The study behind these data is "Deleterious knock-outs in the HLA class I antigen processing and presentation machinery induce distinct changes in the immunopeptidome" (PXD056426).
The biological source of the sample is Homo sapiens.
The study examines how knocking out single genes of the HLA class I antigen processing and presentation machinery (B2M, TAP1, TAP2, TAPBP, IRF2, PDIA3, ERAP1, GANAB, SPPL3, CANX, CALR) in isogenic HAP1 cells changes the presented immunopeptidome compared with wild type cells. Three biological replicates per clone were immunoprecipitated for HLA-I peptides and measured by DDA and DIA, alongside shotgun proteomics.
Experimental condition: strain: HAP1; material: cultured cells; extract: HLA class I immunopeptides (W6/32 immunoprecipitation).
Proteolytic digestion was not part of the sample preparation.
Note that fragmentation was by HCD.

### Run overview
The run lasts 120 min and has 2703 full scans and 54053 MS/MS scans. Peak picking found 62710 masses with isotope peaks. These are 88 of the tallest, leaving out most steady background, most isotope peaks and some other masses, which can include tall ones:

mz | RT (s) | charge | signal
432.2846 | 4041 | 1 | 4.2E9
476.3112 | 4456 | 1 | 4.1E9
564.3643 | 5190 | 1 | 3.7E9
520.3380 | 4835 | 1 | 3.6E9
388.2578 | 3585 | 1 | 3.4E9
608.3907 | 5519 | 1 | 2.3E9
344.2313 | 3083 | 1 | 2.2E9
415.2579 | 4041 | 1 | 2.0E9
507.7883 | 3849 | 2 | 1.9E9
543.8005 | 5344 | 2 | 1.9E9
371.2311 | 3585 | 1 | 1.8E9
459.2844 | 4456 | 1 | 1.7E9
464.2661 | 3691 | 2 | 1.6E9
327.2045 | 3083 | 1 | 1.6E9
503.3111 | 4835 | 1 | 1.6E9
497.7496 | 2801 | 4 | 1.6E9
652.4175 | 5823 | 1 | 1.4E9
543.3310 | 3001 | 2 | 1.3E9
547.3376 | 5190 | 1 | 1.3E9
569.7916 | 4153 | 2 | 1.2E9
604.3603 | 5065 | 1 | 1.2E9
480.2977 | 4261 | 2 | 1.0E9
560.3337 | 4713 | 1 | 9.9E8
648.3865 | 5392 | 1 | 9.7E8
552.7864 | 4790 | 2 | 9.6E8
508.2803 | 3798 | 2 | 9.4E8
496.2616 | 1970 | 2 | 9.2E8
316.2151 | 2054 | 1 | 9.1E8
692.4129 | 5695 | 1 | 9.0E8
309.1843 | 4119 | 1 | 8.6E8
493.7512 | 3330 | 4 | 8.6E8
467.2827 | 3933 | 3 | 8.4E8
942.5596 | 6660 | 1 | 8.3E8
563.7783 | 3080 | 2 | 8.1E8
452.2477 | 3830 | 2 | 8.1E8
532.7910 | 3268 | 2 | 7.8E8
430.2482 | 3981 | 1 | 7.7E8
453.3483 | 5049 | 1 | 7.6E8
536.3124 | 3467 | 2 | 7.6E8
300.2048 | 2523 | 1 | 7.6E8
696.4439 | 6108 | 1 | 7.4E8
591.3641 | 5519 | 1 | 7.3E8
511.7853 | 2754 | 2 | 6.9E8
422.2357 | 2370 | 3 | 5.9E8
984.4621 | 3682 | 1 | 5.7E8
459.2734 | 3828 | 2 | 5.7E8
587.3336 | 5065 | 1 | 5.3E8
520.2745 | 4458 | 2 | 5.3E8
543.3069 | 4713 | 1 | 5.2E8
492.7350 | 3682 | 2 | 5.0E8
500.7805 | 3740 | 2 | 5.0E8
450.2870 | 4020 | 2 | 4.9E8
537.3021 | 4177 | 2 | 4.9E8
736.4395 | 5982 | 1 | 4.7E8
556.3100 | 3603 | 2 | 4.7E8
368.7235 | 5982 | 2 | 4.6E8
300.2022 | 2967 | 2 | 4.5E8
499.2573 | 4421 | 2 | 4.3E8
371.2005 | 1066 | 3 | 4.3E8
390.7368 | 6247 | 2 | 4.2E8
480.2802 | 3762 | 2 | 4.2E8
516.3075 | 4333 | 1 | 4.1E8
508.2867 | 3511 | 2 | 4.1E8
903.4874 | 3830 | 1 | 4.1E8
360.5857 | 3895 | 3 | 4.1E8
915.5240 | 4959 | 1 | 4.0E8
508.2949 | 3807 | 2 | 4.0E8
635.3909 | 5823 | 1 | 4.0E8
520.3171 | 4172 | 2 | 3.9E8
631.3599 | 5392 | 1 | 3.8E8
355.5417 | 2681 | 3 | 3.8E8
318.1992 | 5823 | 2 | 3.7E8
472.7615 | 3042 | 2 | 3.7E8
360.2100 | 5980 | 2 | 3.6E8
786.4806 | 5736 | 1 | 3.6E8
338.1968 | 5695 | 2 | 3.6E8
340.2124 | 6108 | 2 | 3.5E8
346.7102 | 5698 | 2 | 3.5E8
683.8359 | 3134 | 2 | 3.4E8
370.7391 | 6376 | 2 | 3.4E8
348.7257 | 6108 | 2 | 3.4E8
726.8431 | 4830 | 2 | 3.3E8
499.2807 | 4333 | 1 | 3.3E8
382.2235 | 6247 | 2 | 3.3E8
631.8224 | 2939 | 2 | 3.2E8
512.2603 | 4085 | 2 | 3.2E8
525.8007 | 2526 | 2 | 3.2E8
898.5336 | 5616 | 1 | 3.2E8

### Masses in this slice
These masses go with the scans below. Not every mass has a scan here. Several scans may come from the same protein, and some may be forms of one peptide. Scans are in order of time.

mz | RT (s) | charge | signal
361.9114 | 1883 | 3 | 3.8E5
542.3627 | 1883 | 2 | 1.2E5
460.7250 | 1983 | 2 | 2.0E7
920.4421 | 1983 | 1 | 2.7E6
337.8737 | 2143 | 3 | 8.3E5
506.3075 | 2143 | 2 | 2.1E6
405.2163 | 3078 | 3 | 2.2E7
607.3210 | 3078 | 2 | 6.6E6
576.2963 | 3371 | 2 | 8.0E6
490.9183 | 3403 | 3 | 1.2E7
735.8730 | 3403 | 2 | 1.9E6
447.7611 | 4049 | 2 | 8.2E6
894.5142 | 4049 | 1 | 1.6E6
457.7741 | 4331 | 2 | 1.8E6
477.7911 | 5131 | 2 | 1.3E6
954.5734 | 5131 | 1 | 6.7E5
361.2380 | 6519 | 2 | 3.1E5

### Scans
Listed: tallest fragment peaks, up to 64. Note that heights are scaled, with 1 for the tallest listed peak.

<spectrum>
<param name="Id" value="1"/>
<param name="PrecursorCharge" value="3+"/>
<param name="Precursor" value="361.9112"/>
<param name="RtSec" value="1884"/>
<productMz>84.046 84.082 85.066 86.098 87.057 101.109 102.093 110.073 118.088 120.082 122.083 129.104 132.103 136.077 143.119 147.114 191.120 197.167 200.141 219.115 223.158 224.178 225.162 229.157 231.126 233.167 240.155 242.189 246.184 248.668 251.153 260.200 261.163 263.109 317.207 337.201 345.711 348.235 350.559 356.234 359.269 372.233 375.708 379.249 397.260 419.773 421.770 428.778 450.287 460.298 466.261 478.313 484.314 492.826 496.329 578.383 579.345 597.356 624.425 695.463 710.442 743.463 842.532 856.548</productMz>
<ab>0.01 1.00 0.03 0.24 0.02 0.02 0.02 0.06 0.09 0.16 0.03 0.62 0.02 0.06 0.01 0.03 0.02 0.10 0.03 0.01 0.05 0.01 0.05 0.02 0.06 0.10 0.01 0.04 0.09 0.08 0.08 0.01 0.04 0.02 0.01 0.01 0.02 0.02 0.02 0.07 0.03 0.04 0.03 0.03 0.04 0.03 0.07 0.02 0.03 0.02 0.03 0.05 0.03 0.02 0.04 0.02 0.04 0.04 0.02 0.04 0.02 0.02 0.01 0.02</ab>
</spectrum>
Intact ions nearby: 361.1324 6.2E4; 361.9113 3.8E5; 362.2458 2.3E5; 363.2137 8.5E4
Fragment matches: 118.088: y1, 246.184: y2, 359.269: y3, 496.329: y4, 248.668: y4^2, 624.425: y5, 695.463: y6, 348.235: y6^2, 842.532: y7, 421.770: y7^2, 478.313: y8^2, 242.189: b2, 460.298: b4, 419.773: b7^2, 229.157: y2-17, 240.155: y4-17^2, 224.178: b2-18, 225.162: b2-17, 372.233: b3-17, 101.109: a1, 356.234: precursor-17^3, 337.201: int(AKH), 379.249: int(KHI), 450.287: int(AKHI), 84.082: immonium K-17, 86.098: immonium L/I, 110.073: immonium H, 120.082: immonium F
Top hit: KLFAKHIKV [99%]
Source protein: Protein CMSS1 (CMSS1, Q9BQ75)

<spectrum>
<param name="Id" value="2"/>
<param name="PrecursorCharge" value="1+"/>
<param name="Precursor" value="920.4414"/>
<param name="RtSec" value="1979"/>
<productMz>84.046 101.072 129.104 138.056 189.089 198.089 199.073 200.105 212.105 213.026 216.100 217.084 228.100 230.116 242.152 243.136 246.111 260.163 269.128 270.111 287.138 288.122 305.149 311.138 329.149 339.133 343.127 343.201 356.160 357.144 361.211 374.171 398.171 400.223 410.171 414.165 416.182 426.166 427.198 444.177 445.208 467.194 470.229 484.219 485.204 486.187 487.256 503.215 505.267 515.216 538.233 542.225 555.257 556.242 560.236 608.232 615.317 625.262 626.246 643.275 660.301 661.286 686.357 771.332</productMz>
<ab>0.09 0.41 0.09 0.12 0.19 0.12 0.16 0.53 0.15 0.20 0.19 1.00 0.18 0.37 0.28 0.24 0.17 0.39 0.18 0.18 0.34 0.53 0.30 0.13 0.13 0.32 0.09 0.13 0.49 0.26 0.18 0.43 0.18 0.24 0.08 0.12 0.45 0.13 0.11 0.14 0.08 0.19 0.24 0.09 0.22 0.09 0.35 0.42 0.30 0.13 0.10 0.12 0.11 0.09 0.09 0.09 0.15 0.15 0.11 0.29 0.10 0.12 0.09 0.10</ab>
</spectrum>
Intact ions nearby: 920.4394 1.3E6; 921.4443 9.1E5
Fragment matches: 260.163: y2, 361.211: y3, 505.267: y5, 217.084: b2, 288.122: b3, 416.182: b4, 503.215: b5, 560.236: b6, 661.286: b7, 242.152: y2-18, 343.201: y3-18, 400.223: y4-18, 487.256: y5-18, 615.317: y6-18, 686.357: y7-18, 398.171: b4-18, 485.204: b5-18, 486.187: b5-17, 542.225: b6-18, 643.275: b7-18, 771.332: b8-18, 189.089: a2, 228.100: int(SGT-18), 246.111: int(SGT), 269.128: int(AQS-18), 287.138: int(AQS), 311.138: int(EAQ-18), 329.149: int(EAQ), 374.171: int(QSGT), 84.046: immonium E-18, 101.072: immonium Q
Top hit: SEAQSGTQL [99%]
Source protein: Cleavage and polyadenylation specificity factor subunit 1 (CPSF1, Q10570)

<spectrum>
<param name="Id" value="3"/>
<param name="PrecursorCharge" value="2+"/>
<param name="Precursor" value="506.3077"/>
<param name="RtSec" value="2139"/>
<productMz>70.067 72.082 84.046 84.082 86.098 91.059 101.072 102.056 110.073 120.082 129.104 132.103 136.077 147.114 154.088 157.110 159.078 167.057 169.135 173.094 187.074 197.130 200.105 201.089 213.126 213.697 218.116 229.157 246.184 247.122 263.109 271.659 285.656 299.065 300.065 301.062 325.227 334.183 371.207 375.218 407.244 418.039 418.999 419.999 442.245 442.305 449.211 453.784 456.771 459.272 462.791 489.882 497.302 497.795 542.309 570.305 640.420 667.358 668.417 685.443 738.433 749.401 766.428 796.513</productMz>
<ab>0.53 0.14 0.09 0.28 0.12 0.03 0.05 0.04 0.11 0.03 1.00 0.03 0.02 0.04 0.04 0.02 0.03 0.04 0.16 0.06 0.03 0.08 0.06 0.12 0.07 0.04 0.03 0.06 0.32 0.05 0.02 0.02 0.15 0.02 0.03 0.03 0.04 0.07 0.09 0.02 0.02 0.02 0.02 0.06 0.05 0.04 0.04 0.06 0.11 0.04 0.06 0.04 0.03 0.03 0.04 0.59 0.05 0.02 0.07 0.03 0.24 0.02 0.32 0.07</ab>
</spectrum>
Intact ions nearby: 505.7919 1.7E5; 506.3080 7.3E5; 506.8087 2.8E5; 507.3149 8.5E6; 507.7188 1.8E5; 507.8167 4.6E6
Fragment matches: 246.184: y2, 442.305: y4, 371.207: b3, 442.245: b4, 570.305: b5, 285.656: b5^2, 667.358: b6, 334.183: b6^2, 766.428: b7, 229.157: y2-17, 749.401: b7-17, 542.309: a5, 738.433: a7, 497.302: precursor-18^2, 497.795: precursor-17^2, 159.078: int(DA-28), 169.135: int(PV-28), 187.074: int(DA), 197.130: int(PV), 200.105: int(AQ), 325.227: int(PVK), 70.067: immonium P, 72.082: immonium V, 84.046: immonium Q-17, 84.082: immonium K-17, 101.072: immonium Q
Top hit: RVDAQPVKV [99%]
Source protein: Deoxyhypusine synthase (DHPS, P49366)

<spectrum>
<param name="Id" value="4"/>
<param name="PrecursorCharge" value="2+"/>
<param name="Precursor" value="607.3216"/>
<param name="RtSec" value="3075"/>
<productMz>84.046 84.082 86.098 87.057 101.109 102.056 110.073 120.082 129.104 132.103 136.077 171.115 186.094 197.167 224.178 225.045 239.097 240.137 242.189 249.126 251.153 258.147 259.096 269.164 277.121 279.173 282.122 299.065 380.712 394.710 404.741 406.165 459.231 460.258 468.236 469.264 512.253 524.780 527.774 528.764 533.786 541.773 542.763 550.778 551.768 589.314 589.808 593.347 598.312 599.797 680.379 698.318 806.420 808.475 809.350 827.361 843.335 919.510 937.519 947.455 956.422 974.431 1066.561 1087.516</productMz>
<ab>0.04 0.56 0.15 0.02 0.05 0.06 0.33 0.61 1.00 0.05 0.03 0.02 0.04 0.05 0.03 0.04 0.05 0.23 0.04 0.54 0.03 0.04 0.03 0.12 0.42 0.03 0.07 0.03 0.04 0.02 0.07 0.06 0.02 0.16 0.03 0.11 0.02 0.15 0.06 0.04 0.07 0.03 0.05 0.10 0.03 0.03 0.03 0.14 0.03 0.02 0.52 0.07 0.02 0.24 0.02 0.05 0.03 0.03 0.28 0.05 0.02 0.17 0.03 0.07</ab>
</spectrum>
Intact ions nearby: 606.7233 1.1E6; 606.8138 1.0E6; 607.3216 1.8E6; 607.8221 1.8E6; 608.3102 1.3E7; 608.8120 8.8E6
Fragment matches: 132.103: y1, 279.173: y2, 593.347: y5, 680.379: y6, 808.475: y7, 404.741: y7^2, 937.519: y8, 469.264: y8^2, 1066.561: y9, 533.786: y9^2, 277.121: b2, 406.165: b3, 468.236: b8^2, 541.773: b9^2, 919.510: y8-18, 460.258: y8-18^2, 524.780: y9-18^2, 459.231: b8-18^2, 249.126: a2, 598.312: precursor-18^2, 240.137: int(EK-18), 258.147: int(EK), 259.096: int(EE), 84.046: immonium E-18, 84.082: immonium K-17, 86.098: immonium L/I, 101.109: immonium K, 102.056: immonium E, 120.082: immonium F
Top hit: FEEKSGRTFL [99%]
Source protein: RNA polymerase II subunit A C-terminal domain phosphatase SSU72 (SSU72, Q9NP77)
Another precursor seems to contribute: KLFEGENEHL, charge 2, m/z 608.31; its peaks: 242.189: b2, 269.164: y2, 512.253: y4, 698.318: y6, 827.361: y7, 947.455: b8, 974.431: y8, 1087.516: y9

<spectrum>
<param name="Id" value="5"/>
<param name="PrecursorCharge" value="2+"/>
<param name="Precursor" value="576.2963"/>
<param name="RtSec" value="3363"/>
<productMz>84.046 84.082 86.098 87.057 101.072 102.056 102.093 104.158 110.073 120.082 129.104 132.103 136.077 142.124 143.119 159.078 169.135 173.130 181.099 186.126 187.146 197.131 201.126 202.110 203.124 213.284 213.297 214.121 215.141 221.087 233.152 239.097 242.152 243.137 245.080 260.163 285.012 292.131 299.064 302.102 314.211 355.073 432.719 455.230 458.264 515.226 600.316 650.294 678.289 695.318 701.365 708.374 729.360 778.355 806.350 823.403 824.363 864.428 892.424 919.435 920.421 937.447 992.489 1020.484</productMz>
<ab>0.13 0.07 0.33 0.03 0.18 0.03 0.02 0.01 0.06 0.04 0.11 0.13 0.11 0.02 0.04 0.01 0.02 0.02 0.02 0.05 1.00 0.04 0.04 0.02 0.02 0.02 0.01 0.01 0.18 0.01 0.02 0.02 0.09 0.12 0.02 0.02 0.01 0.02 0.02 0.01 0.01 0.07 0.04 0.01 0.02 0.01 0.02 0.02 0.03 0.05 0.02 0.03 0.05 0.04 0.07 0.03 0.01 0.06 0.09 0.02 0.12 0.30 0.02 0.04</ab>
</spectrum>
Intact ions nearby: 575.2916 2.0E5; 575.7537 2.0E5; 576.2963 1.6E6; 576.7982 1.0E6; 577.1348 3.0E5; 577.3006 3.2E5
Fragment matches: 132.103: y1, 260.163: y2, 708.374: y5, 823.403: y6, 937.447: y7, 215.141: b2, 600.316: b5, 729.360: b6, 892.424: b7, 1020.484: b8, 242.152: y2-18, 243.137: y2-17, 919.435: y7-18, 920.421: y7-17, 197.131: b2-18, 187.146: a2, 701.365: a6, 864.428: a7, 992.489: a8, 292.131: int(YQ), 515.226: int(NDRE), 84.046: immonium E-18, 86.098: immonium L/I, 87.057: immonium N, 101.072: immonium Q, 102.056: immonium E, 136.077: immonium Y
Top hit: TLNDREYQL [99%]
Source protein: Multifunctional protein CAD (CAD, P27708)

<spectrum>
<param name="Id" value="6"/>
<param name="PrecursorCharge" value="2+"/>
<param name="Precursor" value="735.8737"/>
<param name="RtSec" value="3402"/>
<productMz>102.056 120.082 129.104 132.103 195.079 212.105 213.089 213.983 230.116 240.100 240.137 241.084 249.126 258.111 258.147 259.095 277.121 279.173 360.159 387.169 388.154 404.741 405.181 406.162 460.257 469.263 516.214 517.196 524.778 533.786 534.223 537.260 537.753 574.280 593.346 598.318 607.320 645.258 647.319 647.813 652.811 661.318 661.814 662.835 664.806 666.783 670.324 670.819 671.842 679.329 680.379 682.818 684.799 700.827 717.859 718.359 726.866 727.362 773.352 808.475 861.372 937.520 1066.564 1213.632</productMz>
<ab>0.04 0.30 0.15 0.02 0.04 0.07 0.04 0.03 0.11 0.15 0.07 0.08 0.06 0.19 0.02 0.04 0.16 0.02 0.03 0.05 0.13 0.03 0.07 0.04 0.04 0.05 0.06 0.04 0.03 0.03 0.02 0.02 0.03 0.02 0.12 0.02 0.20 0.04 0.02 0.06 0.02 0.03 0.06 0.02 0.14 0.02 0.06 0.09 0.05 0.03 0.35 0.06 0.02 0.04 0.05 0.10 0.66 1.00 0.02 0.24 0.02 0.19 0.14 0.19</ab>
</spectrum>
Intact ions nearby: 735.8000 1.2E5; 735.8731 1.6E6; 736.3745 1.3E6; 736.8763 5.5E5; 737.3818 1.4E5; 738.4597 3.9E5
Relative to scan 4, this peptide measures about 257.10 Da heavier. The peaks in common include that scan's y5, y6, y7, y7^2, y8, y8^2, y9 and y9^2. Shifted by that mass, divided by the ion's charge: scan 4's b2 to 534.223 (b4 here), b9^2 to 670.324 (b11^2 here).
Fragment matches: 132.103: y1, 279.173: y2, 593.346: y5, 680.379: y6, 808.475: y7, 404.741: y7^2, 937.520: y8, 469.263: y8^2, 1066.564: y9, 533.786: y9^2, 1213.632: y10, 607.320: y10^2, 671.842: y11^2, 258.111: b2, 405.181: b3, 534.223: b4, 670.324: b11^2, 460.257: y8-18^2, 524.778: y9-18^2, 598.318: y10-18^2, 662.835: y11-18^2, 240.100: b2-18, 241.084: b2-17, 387.169: b3-18, 388.154: b3-17, 516.214: b4-18, 517.196: b4-17, 645.258: b5-18, 773.352: b6-18, 861.372: b7-17, 537.260: b9-18^2, 537.753: b9-17^2, 661.318: b11-18^2, 661.814: b11-17^2, 230.116: a2, 726.866: precursor-18^2, 727.362: precursor-17^2, 240.137: int(EK-18), 249.126: int(TF), 258.147: int(EK), 259.095: int(EE), 277.121: int(EF), 406.162: int(EFE), 102.056: immonium E, 120.082: immonium F, 670.819: b11^2 isotope
Top hit: QEFEEKSGRTFL [99%]
Source protein: RNA polymerase II subunit A C-terminal domain phosphatase SSU72 (SSU72, Q9NP77)

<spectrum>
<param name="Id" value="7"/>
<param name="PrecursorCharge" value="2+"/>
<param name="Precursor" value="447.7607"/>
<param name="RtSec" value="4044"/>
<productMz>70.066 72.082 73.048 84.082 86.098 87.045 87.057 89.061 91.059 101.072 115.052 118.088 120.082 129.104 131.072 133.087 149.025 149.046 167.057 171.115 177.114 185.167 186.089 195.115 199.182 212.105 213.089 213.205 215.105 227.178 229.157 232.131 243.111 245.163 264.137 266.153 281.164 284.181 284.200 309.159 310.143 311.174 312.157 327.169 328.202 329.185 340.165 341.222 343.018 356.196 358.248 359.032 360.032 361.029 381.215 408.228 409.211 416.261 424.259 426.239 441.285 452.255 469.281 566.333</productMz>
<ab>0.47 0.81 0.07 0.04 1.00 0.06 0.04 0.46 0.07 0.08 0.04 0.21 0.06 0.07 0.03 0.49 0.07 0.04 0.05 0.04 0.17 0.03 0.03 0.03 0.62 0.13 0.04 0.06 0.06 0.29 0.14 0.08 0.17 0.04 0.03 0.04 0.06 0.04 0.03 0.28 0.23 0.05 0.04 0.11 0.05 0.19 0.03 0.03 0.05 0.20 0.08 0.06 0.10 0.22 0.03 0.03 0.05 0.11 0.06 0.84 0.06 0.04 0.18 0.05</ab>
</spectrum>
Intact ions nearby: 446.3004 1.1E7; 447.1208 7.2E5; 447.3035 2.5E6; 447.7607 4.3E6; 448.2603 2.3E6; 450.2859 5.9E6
Fragment matches: 118.088: y1, 232.131: y2, 329.185: y3, 426.239: y4, 227.178: b2, 284.200: b3, 341.222: b4, 469.281: b5, 566.333: b6, 215.105: y2-17, 311.174: y3-18, 312.157: y3-17, 408.228: y4-18, 409.211: y4-17, 452.255: b5-17, 199.182: a2, 441.285: a5, 115.052: int(GG), 171.115: int(LG), 186.089: int(GQ), 195.115: int(PP), 212.105: int(PN), 243.111: int(GGQ), 309.159: int(PPN), 340.165: int(GGQP), 356.196: int(LGGQ), 70.066: immonium P, 72.082: immonium V, 86.098: immonium L/I, 87.057: immonium N, 101.072: immonium Q
Top hit: ILGGQPPNV [99%]
Source protein: SR-related and CTD-associated factor 8 (SCAF8, Q9UPN6)

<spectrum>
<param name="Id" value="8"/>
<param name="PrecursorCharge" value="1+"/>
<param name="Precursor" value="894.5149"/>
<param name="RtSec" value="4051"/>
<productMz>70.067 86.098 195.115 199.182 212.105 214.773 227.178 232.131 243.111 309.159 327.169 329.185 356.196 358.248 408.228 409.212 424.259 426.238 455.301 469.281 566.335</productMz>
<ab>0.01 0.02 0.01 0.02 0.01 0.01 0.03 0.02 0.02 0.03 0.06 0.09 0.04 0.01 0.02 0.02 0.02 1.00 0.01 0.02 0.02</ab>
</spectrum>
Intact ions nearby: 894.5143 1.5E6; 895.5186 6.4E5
The same neutral mass as scan 7, at another charge and at about the same time. Shared peaks include scan 7's b2, b5, b6, y2, y3 and y4.
Fragment matches: 232.131: y2, 329.185: y3, 426.238: y4, 227.178: b2, 469.281: b5, 566.335: b6, 408.228: y4-18, 409.212: y4-17, 199.182: a2, 195.115: int(PP), 212.105: int(PN), 243.111: int(GGQ), 309.159: int(PPN), 356.196: int(LGGQ), 70.067: immonium P, 86.098: immonium L/I
Top hit: ILGGQPPNV [99%]
Source protein: SR-related and CTD-associated factor 8 (SCAF8, Q9UPN6)

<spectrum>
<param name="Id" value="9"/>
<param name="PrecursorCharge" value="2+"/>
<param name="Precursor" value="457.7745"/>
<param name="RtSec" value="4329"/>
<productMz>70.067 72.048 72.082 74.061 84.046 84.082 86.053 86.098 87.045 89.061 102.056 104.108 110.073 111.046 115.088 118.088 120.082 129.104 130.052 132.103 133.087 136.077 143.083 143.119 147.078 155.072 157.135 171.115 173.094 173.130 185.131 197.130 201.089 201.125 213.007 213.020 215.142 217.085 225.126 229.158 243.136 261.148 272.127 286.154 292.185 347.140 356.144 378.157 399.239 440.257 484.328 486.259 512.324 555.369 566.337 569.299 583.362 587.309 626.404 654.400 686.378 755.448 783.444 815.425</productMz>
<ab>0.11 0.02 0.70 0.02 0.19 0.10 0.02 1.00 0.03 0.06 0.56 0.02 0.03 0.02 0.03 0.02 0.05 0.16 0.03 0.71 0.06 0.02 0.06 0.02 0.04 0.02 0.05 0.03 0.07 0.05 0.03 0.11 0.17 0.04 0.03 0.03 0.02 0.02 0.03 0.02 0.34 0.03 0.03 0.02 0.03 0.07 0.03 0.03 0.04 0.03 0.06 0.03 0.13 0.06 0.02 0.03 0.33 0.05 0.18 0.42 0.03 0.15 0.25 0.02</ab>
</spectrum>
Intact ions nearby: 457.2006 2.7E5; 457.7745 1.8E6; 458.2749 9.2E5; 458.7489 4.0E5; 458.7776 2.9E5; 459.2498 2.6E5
Fragment matches: 132.103: y1, 261.148: y2, 286.154: b2, 399.239: b3, 512.324: b4, 583.362: b5, 292.185: b5^2, 654.400: b6, 783.444: b7, 243.136: y2-18, 566.337: b5-17, 484.328: a4, 555.369: a5, 626.404: a6, 755.448: a7, 115.088: int(AA-28), 143.083: int(AA), 157.135: int(IA-28), 173.094: int(AE-28), 185.131: int(IA), 201.089: int(AE), 272.127: int(AAE), 84.046: immonium E-18, 86.098: immonium L/I, 102.056: immonium E
Top hit: RELIAAEL [90%]
Source protein: tRNA (32-2'-O)-methyltransferase regulator THADA (THADA, Q6YHU6)

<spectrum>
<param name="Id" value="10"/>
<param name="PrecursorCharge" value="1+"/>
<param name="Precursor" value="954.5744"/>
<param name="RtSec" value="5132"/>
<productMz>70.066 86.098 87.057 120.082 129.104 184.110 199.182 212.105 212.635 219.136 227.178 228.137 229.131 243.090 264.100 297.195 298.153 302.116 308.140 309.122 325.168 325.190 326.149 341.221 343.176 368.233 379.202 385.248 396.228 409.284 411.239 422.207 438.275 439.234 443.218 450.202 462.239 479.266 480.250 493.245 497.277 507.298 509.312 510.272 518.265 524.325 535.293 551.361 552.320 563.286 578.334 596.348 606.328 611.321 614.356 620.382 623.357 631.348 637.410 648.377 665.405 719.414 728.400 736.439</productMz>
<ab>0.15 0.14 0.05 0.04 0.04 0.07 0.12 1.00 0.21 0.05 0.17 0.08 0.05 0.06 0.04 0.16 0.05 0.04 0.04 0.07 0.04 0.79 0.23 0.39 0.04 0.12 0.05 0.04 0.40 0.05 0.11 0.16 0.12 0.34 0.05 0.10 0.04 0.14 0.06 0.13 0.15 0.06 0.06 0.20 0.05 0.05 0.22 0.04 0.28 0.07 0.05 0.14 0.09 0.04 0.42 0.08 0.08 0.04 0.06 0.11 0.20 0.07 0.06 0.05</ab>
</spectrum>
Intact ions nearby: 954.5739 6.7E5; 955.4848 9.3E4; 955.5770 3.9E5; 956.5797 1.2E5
Fragment matches: 219.136: y2, 614.356: y6, 728.400: y7, 227.178: b2, 341.221: b3, 438.275: b4, 552.320: b5, 665.405: b6, 736.439: b7, 385.248: y4-18, 596.348: y6-18, 535.293: b5-17, 648.377: b6-17, 719.414: b7-17, 199.182: a2, 524.325: a5, 637.410: a6, 325.190: int(INP), 326.149: int(NPN), 396.228: int(PNIA), 439.234: int(INPN), 497.277: int(PNIAT), 70.066: immonium P, 86.098: immonium L/I, 87.057: immonium N
Top hit: LINPNIATV [99%]
Source protein: Multifunctional protein CAD (CAD, P27708)

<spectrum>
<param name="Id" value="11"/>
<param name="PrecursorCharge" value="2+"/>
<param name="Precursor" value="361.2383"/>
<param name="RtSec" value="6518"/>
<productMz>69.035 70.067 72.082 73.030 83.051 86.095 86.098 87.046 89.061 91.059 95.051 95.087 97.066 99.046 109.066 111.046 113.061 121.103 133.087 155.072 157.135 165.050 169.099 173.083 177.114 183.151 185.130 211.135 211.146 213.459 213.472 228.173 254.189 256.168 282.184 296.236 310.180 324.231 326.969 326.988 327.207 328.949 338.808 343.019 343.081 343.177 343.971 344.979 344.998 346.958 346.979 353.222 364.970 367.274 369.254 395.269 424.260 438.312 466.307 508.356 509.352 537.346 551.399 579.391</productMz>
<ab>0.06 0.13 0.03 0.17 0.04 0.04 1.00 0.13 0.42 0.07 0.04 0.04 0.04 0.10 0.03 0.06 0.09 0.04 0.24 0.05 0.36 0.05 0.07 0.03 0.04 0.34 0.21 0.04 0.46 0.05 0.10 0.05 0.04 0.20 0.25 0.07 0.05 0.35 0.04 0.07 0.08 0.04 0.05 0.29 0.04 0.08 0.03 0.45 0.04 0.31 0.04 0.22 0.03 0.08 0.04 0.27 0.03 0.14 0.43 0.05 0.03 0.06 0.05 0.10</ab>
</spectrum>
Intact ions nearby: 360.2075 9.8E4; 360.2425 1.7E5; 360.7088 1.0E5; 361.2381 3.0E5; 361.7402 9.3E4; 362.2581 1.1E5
Fragment matches: none
Top hit: no peptide assigned

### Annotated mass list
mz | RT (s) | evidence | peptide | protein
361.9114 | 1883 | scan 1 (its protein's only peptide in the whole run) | KLFAKHIKV | CMSS1 (rests on one peptide)
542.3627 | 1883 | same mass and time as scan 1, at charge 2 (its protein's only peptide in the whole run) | KLFAKHIKV | CMSS1 (rests on one peptide)
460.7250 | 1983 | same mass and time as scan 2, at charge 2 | SEAQSGTQL | CPSF1
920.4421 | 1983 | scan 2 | SEAQSGTQL | CPSF1
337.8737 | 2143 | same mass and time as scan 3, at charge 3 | RVDAQPVKV | DHPS
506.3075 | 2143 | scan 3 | RVDAQPVKV | DHPS
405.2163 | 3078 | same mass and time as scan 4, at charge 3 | FEEKSGRTFL | SSU72
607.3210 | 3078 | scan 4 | FEEKSGRTFL | SSU72
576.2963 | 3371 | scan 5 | TLNDREYQL | CAD
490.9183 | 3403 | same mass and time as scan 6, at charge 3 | QEFEEKSGRTFL | SSU72
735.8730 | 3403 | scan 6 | QEFEEKSGRTFL | SSU72
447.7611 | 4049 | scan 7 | ILGGQPPNV | SCAF8
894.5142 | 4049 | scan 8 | ILGGQPPNV | SCAF8
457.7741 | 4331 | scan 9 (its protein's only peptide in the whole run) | RELIAAEL | THADA (rests on one peptide)
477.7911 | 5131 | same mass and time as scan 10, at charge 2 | LINPNIATV | CAD
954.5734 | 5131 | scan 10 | LINPNIATV | CAD
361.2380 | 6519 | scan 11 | unlabelled | -

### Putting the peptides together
- Scans 4 and 6: 2 peptides of RNA polymerase II subunit A C-terminal domain phosphatase SSU72 (SSU72, Q9NP77). These scans cover residues 177-188 of its 194 residues.
- Scans 5 and 10: 2 peptides of Multifunctional protein CAD (CAD, P27708). These scans cover residues 432-440 and 639-647 of its 2225 residues.